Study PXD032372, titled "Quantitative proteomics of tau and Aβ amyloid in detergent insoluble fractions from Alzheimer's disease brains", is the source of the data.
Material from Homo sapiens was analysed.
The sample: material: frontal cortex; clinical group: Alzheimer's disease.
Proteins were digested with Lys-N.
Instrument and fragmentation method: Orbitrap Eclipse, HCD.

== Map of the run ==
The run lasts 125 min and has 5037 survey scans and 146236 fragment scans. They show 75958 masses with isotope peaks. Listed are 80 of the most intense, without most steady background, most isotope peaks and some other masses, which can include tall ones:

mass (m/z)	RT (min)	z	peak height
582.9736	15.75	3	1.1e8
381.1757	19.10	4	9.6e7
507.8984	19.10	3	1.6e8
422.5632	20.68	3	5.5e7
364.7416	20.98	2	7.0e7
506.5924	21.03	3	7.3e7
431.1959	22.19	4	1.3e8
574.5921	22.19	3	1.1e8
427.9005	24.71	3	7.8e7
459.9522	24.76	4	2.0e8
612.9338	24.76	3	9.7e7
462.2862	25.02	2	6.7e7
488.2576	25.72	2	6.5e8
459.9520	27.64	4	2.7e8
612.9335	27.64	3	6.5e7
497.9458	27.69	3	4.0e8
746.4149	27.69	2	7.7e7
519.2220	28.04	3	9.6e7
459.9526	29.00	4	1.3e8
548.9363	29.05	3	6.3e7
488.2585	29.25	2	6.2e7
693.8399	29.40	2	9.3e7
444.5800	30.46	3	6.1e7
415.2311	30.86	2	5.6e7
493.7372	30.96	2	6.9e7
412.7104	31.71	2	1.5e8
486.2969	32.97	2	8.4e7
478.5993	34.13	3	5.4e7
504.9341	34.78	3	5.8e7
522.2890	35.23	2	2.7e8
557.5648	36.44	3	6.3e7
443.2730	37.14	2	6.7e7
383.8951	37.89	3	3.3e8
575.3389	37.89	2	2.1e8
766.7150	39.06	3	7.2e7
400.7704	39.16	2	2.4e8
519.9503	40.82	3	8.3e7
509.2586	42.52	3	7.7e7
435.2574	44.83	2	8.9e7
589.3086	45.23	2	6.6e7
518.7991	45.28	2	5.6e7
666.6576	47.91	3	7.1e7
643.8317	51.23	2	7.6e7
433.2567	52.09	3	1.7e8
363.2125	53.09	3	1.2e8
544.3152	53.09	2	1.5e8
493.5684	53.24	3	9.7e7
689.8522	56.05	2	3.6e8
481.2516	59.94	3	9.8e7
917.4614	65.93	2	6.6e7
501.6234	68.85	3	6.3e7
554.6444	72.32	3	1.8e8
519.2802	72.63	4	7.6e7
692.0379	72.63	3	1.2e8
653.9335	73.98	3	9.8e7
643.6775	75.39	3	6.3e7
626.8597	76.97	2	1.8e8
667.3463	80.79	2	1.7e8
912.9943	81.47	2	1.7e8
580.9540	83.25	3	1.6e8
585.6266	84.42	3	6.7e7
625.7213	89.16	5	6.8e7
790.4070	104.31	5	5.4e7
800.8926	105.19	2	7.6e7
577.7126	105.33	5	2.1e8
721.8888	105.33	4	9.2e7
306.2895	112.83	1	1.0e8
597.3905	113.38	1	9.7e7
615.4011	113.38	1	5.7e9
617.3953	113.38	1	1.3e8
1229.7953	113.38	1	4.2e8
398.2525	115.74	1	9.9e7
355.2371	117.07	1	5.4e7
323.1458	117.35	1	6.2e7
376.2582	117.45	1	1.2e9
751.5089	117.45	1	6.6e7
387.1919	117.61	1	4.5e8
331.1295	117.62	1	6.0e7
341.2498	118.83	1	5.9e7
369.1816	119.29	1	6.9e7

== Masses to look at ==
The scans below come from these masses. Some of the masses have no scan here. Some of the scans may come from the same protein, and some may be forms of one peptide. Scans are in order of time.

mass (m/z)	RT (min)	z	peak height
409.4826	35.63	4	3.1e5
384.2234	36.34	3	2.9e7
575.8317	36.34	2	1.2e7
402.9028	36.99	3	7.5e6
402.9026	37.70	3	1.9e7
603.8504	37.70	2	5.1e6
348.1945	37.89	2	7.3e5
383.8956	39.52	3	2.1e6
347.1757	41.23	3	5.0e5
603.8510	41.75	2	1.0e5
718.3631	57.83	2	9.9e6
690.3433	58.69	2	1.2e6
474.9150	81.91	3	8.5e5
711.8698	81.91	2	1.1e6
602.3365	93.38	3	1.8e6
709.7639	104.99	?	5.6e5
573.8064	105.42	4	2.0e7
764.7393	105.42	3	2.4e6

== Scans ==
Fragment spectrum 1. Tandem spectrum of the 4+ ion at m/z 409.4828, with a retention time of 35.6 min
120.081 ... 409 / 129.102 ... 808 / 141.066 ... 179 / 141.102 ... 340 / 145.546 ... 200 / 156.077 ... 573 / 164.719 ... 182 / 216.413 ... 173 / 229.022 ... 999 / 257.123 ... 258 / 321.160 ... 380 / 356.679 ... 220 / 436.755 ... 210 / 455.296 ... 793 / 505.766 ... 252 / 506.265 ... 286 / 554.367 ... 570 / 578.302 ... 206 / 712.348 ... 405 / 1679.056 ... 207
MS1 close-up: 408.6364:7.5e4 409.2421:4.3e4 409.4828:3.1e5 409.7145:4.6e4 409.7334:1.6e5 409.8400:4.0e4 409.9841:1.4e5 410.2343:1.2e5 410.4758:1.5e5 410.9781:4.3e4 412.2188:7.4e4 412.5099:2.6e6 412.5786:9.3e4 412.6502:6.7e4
Labelled peaks:
  455.296 b5
  156.077 y1
  554.367 b6
  712.348 y5
  321.160 y4++
  506.265 y8++ iso1
  257.123 int ANA
  505.766 y8++
  356.679 y5++
Ranking:
  KVVAGVANALAH[+57.0215]KYH (25%)
  KVVAGVANALAHK[+57.0215]YH (10%)
The peaks do not settle the modification site.
Protein: Hemoglobin subunit beta (HBB, P68871) (or a close relative), if the peptide is right

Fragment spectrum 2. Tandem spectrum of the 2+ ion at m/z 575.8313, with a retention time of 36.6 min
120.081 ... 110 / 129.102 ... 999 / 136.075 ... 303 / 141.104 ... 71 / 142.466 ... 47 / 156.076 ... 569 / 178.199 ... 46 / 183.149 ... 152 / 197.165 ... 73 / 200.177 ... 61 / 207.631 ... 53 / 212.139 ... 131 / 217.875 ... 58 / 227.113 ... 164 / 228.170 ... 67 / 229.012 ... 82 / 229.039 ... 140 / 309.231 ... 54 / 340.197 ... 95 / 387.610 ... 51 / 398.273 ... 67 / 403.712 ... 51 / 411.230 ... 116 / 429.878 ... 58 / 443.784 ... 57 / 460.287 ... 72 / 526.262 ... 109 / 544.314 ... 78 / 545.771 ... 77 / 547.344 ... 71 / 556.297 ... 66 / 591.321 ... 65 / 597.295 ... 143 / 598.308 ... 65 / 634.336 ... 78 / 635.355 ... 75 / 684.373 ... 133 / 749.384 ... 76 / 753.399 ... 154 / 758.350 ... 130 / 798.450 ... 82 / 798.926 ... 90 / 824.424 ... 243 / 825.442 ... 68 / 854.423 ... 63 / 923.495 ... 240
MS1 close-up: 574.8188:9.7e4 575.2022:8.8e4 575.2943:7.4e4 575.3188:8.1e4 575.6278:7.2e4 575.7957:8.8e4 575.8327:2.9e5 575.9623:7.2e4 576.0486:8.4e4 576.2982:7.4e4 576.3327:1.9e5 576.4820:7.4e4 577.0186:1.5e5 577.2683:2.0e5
Labelled peaks:
  156.076 y1
  824.424 y9
  923.495 y10
  227.113 y2
  753.399 y8
  597.295 y6
  411.230 y4
  526.262 y5
  340.197 y3
  398.273 b4
  228.170 b2
  200.177 a2
  309.231 b3-H2O
Ranking:
  KVVAGVAN[+0.9840]ALAH (98%)
Protein: Hemoglobin subunit beta (HBB, P68871) (or a close relative)

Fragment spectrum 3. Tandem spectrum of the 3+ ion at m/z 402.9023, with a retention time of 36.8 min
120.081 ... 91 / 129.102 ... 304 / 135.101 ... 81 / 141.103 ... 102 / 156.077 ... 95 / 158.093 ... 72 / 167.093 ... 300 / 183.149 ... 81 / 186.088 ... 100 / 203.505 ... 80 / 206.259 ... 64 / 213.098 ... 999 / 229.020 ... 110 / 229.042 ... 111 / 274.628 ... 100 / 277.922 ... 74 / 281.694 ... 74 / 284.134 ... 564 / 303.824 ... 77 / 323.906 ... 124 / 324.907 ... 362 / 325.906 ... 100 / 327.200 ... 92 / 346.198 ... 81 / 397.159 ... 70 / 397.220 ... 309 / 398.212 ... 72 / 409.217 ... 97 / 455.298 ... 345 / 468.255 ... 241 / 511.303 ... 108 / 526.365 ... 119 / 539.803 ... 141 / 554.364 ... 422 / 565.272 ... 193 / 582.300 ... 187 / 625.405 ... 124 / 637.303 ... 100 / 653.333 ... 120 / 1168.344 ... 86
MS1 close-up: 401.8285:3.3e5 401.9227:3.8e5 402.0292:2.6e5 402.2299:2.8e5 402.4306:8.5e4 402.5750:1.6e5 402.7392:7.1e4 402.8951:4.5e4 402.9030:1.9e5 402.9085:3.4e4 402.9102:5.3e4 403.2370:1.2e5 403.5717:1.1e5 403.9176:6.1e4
Labelled peaks:
  213.098 y1
  284.134 y2
  554.364 b6
  455.298 b5
  397.220 y3
  468.255 y4
  565.272 y5-NH3
  582.300 y5
  539.803 y11++
  625.405 b7
  653.333 y6
  186.088 int AN
  327.200 int VVAG
  158.093 int AN-CO
Ranking:
  KVVAGVANALAH[+57.0215] (75%)
Protein: Hemoglobin subunit beta (HBB, P68871) (or a close relative), if the peptide is right

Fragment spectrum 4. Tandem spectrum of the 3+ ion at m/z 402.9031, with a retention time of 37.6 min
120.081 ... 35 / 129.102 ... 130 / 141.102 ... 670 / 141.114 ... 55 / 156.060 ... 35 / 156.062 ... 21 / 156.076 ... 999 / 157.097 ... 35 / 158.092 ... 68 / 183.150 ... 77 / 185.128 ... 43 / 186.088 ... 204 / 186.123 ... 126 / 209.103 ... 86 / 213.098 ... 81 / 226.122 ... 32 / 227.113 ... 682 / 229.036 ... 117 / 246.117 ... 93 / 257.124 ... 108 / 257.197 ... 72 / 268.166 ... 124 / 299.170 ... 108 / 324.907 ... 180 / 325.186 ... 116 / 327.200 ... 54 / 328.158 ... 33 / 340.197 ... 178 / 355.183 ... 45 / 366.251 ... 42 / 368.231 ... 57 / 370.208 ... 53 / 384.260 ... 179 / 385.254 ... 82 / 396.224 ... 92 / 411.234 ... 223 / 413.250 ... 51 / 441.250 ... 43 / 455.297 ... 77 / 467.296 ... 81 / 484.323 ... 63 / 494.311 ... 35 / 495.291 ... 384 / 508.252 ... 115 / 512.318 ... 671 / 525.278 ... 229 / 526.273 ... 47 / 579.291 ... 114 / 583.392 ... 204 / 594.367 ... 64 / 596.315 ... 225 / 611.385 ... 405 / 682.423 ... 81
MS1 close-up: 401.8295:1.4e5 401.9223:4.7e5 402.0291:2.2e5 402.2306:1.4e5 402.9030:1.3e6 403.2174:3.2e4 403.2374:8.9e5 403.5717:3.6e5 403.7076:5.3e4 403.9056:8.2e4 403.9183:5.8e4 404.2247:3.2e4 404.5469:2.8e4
Relative to scan 2, the neutral mass is about 56.04 Da heavier. Shared peaks include scan 2's y1, y2, y3 and y4.
Labelled peaks:
  156.076 y1
  227.113 y2
  512.318 b5
  611.385 b6
  495.291 b5-NH3
  525.278 y5
  596.315 y6
  411.234 y4
  583.392 a6
  186.088 int AN
  384.260 b3
  340.197 y3
  129.102 int GV-CO
  186.123 b1
  268.166 b2-NH3
  508.252 y5-NH3
  579.291 y6-NH3
  299.170 int NAL
  257.124 int ANA
  209.103 y2-H2O
  682.423 b7
  455.297 b4
  257.197 a2
  158.092 int AN-CO
  484.323 a5
  327.200 int VVAG
  370.208 int ANAL
  185.128 int AL
  366.251 b3-H2O
  157.097 int GV
  494.311 b5-H2O
Ranking:
  [+57.0215]-KVVAGVANALAH (85%)
Protein: Hemoglobin subunit beta (HBB, P68871) (or a close relative)

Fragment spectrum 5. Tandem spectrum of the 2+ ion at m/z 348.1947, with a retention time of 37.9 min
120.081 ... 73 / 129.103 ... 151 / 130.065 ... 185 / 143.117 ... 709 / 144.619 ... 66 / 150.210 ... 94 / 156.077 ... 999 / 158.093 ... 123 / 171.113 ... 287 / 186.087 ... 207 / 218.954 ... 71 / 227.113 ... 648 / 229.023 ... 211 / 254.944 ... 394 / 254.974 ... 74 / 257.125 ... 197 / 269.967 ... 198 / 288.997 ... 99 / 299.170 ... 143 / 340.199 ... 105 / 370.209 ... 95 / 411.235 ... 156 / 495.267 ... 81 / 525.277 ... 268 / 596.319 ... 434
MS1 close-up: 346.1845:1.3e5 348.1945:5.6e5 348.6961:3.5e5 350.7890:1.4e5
Compared with scan 4, the neutral mass is about 511.31 Da lighter. Recurring here: that scan's y1, y2, y3, y4, y5 and y6. Moved by the same mass: scan 4's b7 to 171.113 (b2 here).
Labelled peaks:
  156.077 y1
  143.117 a2
  227.113 y2
  596.319 y6
  171.113 b2
  525.277 y5
  186.087 int AN
  257.125 int ANA
  411.235 y4
  299.170 int NAL
  158.093 int AN-CO
  340.199 y3
  370.209 int ANAL
Ranking:
  VANALAH (98%)
Protein: Hemoglobin subunit beta (HBB, P68871) (or a close relative)

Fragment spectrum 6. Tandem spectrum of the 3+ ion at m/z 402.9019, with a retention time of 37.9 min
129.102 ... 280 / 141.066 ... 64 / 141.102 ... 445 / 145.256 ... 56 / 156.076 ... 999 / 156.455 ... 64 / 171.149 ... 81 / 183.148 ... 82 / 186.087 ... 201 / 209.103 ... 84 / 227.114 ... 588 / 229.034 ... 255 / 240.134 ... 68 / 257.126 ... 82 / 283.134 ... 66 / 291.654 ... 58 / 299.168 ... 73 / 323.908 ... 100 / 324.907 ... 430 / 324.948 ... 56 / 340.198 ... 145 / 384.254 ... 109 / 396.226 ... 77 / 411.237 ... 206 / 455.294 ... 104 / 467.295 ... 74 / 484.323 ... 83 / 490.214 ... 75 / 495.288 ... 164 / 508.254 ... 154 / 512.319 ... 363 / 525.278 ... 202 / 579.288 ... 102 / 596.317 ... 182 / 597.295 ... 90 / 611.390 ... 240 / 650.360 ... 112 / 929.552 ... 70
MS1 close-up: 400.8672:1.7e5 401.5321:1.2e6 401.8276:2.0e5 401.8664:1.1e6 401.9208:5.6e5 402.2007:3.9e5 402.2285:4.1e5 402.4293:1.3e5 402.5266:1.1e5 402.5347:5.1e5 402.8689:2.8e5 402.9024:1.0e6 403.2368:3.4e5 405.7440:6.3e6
The same precursor as scan 4 and at about the same time. Recurring here: that scan's b5, b6, y1, y2, y3, y4, y5 and y6.
Labelled peaks:
  156.076 y1
  227.114 y2
  512.319 b5
  611.390 b6
  411.237 y4
  525.278 y5
  186.087 int AN
  596.317 y6
  495.288 b5-NH3
  508.254 y5-NH3
  340.198 y3
  384.254 b3
  455.294 b4
  579.288 y6-NH3
  209.103 y2-H2O
  484.323 a5
  257.126 int ANA
Ranking:
  [+57.0215]-KVVAGVANALAH (60%)
Protein: Hemoglobin subunit beta (HBB, P68871) (or a close relative), if the peptide is right

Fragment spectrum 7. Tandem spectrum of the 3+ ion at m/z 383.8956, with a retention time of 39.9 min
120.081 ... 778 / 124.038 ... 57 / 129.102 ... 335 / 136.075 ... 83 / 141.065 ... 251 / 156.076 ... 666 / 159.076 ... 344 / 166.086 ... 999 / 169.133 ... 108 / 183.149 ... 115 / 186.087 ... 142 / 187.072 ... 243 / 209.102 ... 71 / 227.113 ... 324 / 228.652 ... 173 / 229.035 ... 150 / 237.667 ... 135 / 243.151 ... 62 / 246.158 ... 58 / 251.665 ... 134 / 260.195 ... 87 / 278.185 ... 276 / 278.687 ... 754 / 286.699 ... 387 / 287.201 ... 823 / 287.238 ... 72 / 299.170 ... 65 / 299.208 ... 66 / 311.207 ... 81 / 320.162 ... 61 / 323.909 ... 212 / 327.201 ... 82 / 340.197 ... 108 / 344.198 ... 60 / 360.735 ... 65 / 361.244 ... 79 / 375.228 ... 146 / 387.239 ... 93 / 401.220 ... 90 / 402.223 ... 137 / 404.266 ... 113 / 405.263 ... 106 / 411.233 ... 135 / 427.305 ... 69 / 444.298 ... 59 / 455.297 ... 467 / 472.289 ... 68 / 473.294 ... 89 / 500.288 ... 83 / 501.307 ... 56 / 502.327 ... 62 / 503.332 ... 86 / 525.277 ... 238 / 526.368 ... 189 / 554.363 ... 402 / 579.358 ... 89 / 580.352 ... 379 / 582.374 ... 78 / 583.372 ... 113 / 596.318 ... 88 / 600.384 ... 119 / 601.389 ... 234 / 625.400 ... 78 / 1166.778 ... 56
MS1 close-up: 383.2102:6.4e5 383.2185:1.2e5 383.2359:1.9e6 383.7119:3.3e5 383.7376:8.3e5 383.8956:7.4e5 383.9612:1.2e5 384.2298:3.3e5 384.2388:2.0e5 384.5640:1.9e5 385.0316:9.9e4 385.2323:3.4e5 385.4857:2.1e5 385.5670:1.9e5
Against scan 4, the neutral mass is about 57.02 Da lighter. The peaks in common include scan 4's y1, y2, y3, y4, y5 and y6. Moved by the same mass: that scan's b5 to 455.297, b6 to 554.363, b7 to 625.400.
Labelled peaks:
  156.076 y1
  455.297 b5
  554.363 b6
  227.113 y2
  525.277 y5
  526.368 a6
  411.233 y4
  340.197 y3
  596.318 y6
  327.201 int VVAG
  625.400 b7
  209.102 y2-H2O
  299.170 int NAL
Ranking:
  KVVAGVANALAH (99%)
Protein: Hemoglobin subunit beta (HBB, P68871) (or a close relative)

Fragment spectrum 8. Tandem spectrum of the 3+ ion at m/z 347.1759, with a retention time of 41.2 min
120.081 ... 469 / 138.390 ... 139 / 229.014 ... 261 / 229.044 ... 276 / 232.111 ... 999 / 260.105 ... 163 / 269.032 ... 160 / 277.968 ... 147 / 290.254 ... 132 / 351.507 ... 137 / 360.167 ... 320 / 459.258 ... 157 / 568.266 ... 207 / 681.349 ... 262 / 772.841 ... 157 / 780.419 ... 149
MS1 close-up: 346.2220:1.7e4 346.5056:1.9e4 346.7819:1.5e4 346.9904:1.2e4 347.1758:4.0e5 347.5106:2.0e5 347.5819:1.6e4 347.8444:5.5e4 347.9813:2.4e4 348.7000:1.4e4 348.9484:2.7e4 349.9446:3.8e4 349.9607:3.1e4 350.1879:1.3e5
Labelled peaks:
  232.111 a2
  120.081 imm(F)
  360.167 y3
  681.349 y6
  568.266 y5
  260.105 b2
  780.419 y7
Ranking:
  VC[+57.0215]VLAHHFG (99%)
Protein: Hemoglobin subunit beta (HBB, P68871) (or a close relative)

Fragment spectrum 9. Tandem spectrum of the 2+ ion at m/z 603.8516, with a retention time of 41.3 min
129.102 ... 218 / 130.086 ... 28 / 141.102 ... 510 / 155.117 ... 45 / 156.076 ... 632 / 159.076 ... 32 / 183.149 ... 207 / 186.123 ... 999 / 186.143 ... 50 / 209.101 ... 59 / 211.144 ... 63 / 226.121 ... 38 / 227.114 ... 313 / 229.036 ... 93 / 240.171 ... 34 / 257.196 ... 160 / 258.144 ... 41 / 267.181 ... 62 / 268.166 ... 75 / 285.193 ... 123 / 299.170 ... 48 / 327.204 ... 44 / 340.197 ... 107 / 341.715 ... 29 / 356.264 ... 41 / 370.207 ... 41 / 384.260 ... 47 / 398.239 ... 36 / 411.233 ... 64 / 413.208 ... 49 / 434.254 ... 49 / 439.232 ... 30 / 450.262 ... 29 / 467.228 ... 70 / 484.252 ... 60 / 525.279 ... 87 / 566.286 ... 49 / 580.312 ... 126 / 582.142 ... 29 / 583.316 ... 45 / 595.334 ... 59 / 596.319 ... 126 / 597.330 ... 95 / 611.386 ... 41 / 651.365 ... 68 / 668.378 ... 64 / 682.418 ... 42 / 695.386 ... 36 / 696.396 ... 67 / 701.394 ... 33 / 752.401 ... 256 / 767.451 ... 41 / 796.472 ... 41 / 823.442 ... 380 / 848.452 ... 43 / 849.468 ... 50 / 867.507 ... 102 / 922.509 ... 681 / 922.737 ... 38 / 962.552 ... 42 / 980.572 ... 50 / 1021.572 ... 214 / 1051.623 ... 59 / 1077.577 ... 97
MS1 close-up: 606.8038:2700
Labelled peaks:
  922.509 y10
  156.076 y1
  823.442 y9
  227.114 y2
  752.401 y8
  1021.572 y11
  257.196 a2
  596.319 y6
  285.193 b2
  340.197 y3
  867.507 b9
  525.279 y5
  268.166 b2-NH3
  411.233 y4
  267.181 b2-H2O
  595.334 parent-NH3++
  1051.623 b11
  209.101 y2-H2O
  980.572 b10
  434.254 b9++
  299.170 int NAL
  384.260 b3
  327.204 int VVAG
  682.418 b7
  796.472 b8
  611.386 b6
  356.264 a3
  370.207 int ANAL
  695.386 y7
  341.715 b7++
Ranking:
  K[+57.0215]VVAGVANALAH (45%)
  [+57.0215]-KVVAGVANALAH (45%)
The peaks do not settle the modification site.
Protein: Hemoglobin subunit beta (HBB, P68871) (or a close relative)

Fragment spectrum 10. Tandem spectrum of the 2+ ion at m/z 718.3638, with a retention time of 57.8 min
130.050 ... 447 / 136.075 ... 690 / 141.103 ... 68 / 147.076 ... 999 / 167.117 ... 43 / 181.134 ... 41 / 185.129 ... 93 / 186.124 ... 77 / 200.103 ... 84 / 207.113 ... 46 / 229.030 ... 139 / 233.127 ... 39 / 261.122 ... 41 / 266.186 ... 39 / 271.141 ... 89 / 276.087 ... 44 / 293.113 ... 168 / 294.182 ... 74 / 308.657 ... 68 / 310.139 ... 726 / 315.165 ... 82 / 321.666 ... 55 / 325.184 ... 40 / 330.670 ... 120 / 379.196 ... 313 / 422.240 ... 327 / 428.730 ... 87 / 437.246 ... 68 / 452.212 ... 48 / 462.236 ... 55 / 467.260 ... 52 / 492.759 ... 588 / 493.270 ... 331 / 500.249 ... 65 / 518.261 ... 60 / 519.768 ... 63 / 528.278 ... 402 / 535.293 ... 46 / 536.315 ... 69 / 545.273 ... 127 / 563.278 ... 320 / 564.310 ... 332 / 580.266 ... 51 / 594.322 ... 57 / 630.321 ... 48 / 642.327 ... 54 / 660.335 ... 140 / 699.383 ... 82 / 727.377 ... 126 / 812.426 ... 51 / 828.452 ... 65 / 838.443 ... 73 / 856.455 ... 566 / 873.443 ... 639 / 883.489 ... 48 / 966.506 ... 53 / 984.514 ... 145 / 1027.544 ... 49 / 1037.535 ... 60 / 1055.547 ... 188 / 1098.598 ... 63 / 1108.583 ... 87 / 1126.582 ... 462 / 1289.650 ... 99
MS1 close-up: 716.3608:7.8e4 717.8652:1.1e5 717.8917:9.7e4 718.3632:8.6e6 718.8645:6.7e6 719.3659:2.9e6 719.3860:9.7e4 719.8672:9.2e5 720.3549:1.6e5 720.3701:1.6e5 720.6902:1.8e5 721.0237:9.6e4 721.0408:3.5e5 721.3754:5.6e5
Labelled peaks:
  147.076 y1
  310.139 y2
  136.075 imm(Y)
  873.443 y8
  492.759 b9++
  856.455 b8
  1126.582 b11
  130.050 y1-NH3
  528.278 b10++
  564.310 int PPVQAA
  422.240 int PPVQ
  563.278 b5
  379.196 b7++
  1055.547 b10
  293.113 y2-NH3
  984.514 b9
  660.335 b6
  545.273 b5-H2O
  330.670 b6++
  1289.650 b12
  271.141 int QAA
  1108.583 b11-H2O
  428.730 b8++
  200.103 int QA
  315.165 b3
  186.124 b2
  294.182 int PPV
  838.443 b8-H2O
  519.768 b10-NH3++
  1098.598 a11
  1037.535 b10-H2O
  462.236 b4
  321.666 b6-H2O++
  642.327 b6-H2O
  966.506 b9-H2O
  467.260 int PVQAA
  580.266 y5
  630.321 int PVQAAY
  452.212 y4
  325.184 int PVQ
Ranking:
  GKEFTPPVQAAYQ (90%)

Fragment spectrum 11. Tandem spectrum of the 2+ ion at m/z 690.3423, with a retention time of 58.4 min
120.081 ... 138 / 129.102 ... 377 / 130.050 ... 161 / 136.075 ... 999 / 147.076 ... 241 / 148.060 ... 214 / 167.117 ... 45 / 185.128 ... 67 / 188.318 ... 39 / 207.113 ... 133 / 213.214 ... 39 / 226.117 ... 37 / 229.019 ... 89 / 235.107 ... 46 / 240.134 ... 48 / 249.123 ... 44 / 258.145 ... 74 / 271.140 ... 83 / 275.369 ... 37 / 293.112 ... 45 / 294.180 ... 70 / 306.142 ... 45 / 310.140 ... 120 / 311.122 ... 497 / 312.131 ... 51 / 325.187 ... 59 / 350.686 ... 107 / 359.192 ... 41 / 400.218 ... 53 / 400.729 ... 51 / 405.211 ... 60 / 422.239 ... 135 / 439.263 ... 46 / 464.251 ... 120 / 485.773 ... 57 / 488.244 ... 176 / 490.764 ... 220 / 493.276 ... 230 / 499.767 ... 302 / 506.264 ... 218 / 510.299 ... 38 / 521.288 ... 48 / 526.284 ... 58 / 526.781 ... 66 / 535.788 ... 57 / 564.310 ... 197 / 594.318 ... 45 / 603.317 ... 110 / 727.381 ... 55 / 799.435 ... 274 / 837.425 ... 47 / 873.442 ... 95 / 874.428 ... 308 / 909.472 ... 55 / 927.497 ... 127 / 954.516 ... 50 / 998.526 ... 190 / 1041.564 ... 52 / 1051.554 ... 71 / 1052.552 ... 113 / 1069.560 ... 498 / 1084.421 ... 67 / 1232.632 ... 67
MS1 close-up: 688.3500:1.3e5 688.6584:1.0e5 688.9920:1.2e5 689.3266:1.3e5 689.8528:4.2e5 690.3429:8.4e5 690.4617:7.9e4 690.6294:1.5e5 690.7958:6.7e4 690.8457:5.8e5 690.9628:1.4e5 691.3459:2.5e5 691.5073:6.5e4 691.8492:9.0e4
Labelled peaks:
  136.075 imm(Y)
  1069.560 b10
  311.122 y2
  874.428 y8
  499.767 b9++
  799.435 b7
  493.276 int PPVQA
  490.764 b9-H2O++
  506.264 b4
  148.060 y1
  564.310 int PPVQAA
  998.526 b9
  488.244 b4-H2O
  130.050 y1-H2O
  120.081 imm(F)
  422.239 int PPVQ
  207.113 int AY-CO
  927.497 b8
  464.251 b8++
  1052.552 b10-NH3
  603.317 b5
  350.686 b6++
  271.140 int QAA
  258.145 b2
  1051.554 b10-H2O
  294.180 int PPV
  1232.632 b11
  526.781 b10-NH3++
  405.211 b3
  325.187 int PVQ
  526.284 b10-H2O++
  909.472 b8-H2O
  400.218 b7++
  1041.564 a10
  240.134 b2-H2O
  235.107 int AY
  306.142 int AAY
  293.112 y2-H2O
  249.123 int FT
Ranking:
  KEFTPPVQAAYQ[+0.9840] (95%)
  KEFTPPVQAAYQ isolated at M+1 (5%)
A deamidated peptide is hard to tell from a heavier isotope of the unmodified one.
Protein: Hemoglobin subunit beta (HBB, P68871) (or a close relative)

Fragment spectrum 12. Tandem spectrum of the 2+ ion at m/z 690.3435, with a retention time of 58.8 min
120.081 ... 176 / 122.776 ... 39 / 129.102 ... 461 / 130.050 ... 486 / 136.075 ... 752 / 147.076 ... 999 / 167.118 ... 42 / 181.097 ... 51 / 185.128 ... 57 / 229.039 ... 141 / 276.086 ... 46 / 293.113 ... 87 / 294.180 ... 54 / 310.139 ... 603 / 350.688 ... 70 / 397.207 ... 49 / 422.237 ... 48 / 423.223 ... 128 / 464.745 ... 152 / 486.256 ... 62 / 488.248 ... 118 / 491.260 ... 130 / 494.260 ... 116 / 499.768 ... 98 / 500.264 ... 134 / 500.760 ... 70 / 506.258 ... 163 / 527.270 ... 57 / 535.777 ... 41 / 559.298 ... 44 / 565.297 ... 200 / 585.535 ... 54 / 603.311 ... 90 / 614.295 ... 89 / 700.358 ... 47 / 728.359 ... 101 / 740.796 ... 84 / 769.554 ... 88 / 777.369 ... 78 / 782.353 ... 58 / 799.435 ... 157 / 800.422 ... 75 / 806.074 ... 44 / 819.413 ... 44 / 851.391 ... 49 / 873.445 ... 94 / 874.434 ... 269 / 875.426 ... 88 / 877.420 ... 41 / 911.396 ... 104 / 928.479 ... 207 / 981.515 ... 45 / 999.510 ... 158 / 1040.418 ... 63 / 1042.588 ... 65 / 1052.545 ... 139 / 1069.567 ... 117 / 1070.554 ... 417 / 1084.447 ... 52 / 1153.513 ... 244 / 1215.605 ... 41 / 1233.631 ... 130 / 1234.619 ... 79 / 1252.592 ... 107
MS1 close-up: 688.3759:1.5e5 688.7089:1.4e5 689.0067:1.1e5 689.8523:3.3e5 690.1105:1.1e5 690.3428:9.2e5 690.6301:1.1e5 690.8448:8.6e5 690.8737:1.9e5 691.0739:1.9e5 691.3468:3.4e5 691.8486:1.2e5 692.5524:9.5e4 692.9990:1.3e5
Same precursor as scan 11 and at about the same time. A modification may sit on another residue here, which would move the fragments between the two sites. Shared peaks include scan 11's b4, b5, b6++, b7 and y8.
Labelled peaks:
  147.076 y1
  136.075 imm(Y)
  310.139 y2
  130.050 y1-NH3
  1070.554 b10
  874.434 y8
  928.479 b8
  565.297 int PPVQ[+0.9840]AA
  120.081 imm(F)
  506.258 b4
  999.510 b9
  799.435 b7
  464.745 b8++
  1052.545 b10-H2O
  500.264 b9++
  1233.631 b11
  491.260 b9-H2O++
  423.223 int PPVQ[+0.9840]
  488.248 b4-H2O
  494.260 int PPVQ[+0.9840]A
  603.311 b5
  293.113 y2-NH3
  777.369 y7
  350.688 b6++
  527.270 b10-NH3++
  294.180 int PPV
  397.207 int PVQ[+0.9840]A
  700.358 b6
  981.515 b9-H2O
  1215.605 b11-H2O
  535.777 b10++
Ranking:
  KEFTPPVQ[+0.9840]AAYQ (98%)
Protein: Hemoglobin subunit beta (HBB, P68871) (or a close relative)

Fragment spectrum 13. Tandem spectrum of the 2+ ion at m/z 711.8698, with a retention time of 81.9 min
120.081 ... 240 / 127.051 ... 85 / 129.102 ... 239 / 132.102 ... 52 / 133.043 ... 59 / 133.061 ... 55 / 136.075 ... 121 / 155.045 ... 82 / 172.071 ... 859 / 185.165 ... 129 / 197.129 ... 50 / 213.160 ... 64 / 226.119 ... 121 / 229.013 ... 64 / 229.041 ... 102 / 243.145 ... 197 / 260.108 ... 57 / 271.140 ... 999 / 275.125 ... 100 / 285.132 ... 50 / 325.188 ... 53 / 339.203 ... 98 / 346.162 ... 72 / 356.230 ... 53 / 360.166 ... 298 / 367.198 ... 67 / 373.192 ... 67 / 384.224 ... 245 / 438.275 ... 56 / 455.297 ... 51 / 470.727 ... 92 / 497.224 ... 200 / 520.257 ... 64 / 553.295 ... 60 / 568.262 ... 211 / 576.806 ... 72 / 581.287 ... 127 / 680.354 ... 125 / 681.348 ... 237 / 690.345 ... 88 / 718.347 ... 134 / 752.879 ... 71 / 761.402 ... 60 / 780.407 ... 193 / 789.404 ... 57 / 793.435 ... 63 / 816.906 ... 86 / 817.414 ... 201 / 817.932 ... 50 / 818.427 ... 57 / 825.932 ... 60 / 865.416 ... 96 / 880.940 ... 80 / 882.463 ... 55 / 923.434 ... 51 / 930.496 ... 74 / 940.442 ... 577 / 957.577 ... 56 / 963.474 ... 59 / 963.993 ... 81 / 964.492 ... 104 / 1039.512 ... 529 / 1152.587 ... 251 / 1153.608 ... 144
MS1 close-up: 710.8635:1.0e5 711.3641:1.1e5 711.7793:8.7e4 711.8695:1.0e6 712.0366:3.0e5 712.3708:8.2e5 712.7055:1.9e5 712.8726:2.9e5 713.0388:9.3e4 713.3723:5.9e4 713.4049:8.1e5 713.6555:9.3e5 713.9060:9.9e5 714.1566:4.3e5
Against scan 8, this peptide measures about 383.22 Da heavier. The peaks in common include that scan's y3, y5, y6 and y7.
Labelled peaks:
  271.140 b3
  172.071 b2
  940.442 y8
  1039.512 y9
  360.166 y3
  1152.587 y10
  384.224 b4
  120.081 imm(F)
  681.348 y6
  568.262 y5
  497.224 y4
  243.145 a3
  780.407 y7
  185.165 int VL-CO
  275.125 int HH
  470.727 y8++
  155.045 b2-NH3
  576.806 y10++
  346.162 int AHH
  373.192 int LVC[+57.0215]
  367.198 b4-NH3
  520.257 y9++
  213.160 int VL
  133.043 imm(C(cam))
  260.108 int VC[+57.0215]
  356.230 a4
  285.132 int HF
Ranking:
  GNVLVC[+57.0215]VLAHHFG (99%)
Protein: Hemoglobin subunit beta (HBB, P68871) (or a close relative)

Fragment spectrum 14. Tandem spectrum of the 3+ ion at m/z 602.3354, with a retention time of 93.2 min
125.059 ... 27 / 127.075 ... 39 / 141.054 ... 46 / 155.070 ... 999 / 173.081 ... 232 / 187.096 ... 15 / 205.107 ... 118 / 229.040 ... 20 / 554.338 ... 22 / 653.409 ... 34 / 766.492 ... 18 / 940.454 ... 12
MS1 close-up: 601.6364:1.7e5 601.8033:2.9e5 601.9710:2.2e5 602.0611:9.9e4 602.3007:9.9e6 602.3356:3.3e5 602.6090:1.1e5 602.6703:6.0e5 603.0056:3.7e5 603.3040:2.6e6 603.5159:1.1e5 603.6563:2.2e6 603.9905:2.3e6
Against scan 13, this peptide measures about 382.26 Da heavier. Shared peaks include that scan's y8. Moved by the same mass: scan 13's b2 to 554.338 (b5 here), b3 to 653.409 (b6 here), b4 to 766.492 (b7 here).
Labelled peaks:
  653.409 b6
  554.338 b5
  766.492 b7
  940.454 y8
Ranking:
  RLLGNVLVC[+57.0215]VLAHHFG (90%)
Protein: Hemoglobin subunit beta (HBB, P68871) (or a close relative)

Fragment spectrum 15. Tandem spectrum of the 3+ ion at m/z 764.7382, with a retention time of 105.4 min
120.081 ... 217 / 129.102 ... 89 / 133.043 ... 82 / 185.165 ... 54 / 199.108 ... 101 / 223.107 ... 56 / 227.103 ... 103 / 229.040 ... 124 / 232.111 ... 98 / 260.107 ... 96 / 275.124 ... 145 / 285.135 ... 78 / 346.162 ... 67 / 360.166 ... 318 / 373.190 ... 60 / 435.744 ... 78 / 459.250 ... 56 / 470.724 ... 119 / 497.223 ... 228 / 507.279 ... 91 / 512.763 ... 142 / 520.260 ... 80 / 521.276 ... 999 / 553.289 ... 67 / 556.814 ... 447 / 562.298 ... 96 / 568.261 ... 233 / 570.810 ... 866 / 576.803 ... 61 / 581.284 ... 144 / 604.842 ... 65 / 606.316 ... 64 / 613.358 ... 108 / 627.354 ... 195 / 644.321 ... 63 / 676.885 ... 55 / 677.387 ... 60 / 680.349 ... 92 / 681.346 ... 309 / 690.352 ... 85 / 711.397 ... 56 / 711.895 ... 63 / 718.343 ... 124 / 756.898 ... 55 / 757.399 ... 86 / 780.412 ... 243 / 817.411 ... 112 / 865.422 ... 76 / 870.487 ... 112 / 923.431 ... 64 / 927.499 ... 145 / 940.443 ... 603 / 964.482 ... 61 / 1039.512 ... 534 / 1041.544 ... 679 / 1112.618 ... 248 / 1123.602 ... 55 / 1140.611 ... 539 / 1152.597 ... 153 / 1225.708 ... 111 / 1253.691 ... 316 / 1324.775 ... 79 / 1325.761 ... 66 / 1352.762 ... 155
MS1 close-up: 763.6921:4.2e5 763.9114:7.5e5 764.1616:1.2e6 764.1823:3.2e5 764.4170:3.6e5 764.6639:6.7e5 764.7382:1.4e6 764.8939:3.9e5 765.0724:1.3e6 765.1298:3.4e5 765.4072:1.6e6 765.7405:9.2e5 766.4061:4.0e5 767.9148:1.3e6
Compared with scan 14, this peptide measures about 487.21 Da heavier. The peaks in common include that scan's y8. Moved by the same mass: scan 14's b5 to 1041.544 (b9 here), b6 to 1140.611 (b10 here), b7 to 1253.691 (b11 here).
Labelled peaks:
  521.276 b9++
  570.810 b10++
  1041.544 b9
  940.443 y8
  1140.611 b10
  1039.512 y9
  360.166 y3
  1253.691 b11
  681.346 y6
  1112.618 a10
  780.412 y7
  568.261 y5
  497.223 y4
  120.081 imm(F)
  627.354 b11++
  1352.762 b12
  1152.597 y10
  927.499 b8
  275.124 int HH
  512.763 b9-NH3++
  470.724 y8++
  870.487 b7
  1225.708 a11
  227.103 b2
  199.108 a2
  232.111 int VC[+57.0215]-CO
  260.107 int VC[+57.0215]
  562.298 b10-NH3++
  757.399 b6
  133.043 imm(C(cam))
  520.260 y9++
  1324.775 a12
  435.744 b7++
  285.135 int HF
  346.162 int AHH
  576.803 y10++
  373.190 int LVC[+57.0215]
  677.387 b12++ iso1
  223.107 y2
  756.898 b13++
  676.885 b12++
Ranking:
  PENFRLLGNVLVC[+57.0215]VLAHHFG (99%)
Protein: Hemoglobin subunit beta (HBB, P68871) (or a close relative)

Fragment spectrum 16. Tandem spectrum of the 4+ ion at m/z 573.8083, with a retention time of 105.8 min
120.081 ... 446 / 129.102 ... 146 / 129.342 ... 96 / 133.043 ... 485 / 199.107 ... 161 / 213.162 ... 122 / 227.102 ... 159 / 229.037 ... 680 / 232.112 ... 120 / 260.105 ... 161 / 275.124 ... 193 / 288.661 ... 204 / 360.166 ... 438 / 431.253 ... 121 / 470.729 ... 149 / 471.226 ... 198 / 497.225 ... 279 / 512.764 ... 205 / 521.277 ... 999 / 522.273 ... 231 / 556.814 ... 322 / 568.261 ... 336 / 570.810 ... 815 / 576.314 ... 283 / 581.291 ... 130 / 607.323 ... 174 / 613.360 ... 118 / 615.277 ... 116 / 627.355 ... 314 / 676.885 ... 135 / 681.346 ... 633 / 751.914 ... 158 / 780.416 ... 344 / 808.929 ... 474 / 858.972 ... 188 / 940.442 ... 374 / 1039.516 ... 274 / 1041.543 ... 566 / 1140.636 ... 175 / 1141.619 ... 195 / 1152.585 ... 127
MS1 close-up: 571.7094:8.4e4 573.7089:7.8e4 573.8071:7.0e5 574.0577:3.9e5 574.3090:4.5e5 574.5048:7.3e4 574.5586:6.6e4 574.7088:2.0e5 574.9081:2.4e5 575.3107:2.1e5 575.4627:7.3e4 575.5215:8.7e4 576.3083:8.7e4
Same neutral mass as scan 15, at another charge and at about the same time. Shared peaks include scan 15's y4, y5, y6, y7, y8, y8++, y9 and y10.
Labelled peaks:
  521.277 b9++
  570.810 b10++
  681.346 y6
  1041.543 b9
  133.043 imm(C(cam))
  120.081 imm(F)
  360.166 y3
  940.442 y8
  780.416 y7
  568.261 y5
  627.355 b11++
  497.225 y4
  1039.516 y9
  512.764 b9-NH3++
  275.124 int HH
  199.107 a2
  260.105 int VC[+57.0215]
  227.102 b2
  470.729 y8++
  676.885 b12++
  1152.585 y10
  232.112 int VC[+57.0215]-CO
Ranking:
  PENFRLLGNVLVC[+57.0215]VLAHHFG (99%)
Protein: Hemoglobin subunit beta (HBB, P68871) (or a close relative)

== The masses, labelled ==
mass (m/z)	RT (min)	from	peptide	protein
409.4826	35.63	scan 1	KVVAGVANALAH[+57.0215]KYH (only a guess)	HBB (or a close relative), if the peptide is right
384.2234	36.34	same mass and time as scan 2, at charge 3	KVVAGVAN[+0.9840]ALAH	HBB (or a close relative)
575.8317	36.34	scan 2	KVVAGVAN[+0.9840]ALAH	HBB (or a close relative)
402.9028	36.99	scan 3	KVVAGVANALAH[+57.0215] (uncertain)	HBB (or a close relative), if the peptide is right
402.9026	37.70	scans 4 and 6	[+57.0215]-KVVAGVANALAH	HBB (or a close relative)
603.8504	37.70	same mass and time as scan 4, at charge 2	[+57.0215]-KVVAGVANALAH	HBB (or a close relative)
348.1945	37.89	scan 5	VANALAH	HBB (or a close relative)
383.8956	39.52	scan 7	KVVAGVANALAH	HBB (or a close relative)
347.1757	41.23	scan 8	VC[+57.0215]VLAHHFG	HBB (or a close relative)
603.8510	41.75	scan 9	K[+57.0215]VVAGVANALAH (site uncertain)	HBB (or a close relative)
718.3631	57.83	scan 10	GKEFTPPVQAAYQ	-
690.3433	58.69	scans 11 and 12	KEFTPPVQ[+0.9840]AAYQ	HBB (or a close relative)
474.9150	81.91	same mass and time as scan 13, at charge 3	GNVLVC[+57.0215]VLAHHFG	HBB (or a close relative)
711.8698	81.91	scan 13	GNVLVC[+57.0215]VLAHHFG	HBB (or a close relative)
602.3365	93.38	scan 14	RLLGNVLVC[+57.0215]VLAHHFG	HBB (or a close relative)
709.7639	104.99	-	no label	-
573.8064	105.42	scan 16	PENFRLLGNVLVC[+57.0215]VLAHHFG	HBB (or a close relative)
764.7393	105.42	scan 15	PENFRLLGNVLVC[+57.0215]VLAHHFG	HBB (or a close relative)

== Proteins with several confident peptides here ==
- Scans 2, 4, 5, 7, 8, 9, 11, 12, 13, 14, 15 and 16: 7 peptides of Hemoglobin subunit beta (HBB, P68871). These scans cover residues 101-144 of its 147 residues. 2 of the peptides could also come from a close relative. Scans 1, 3 and 6 may belong here too.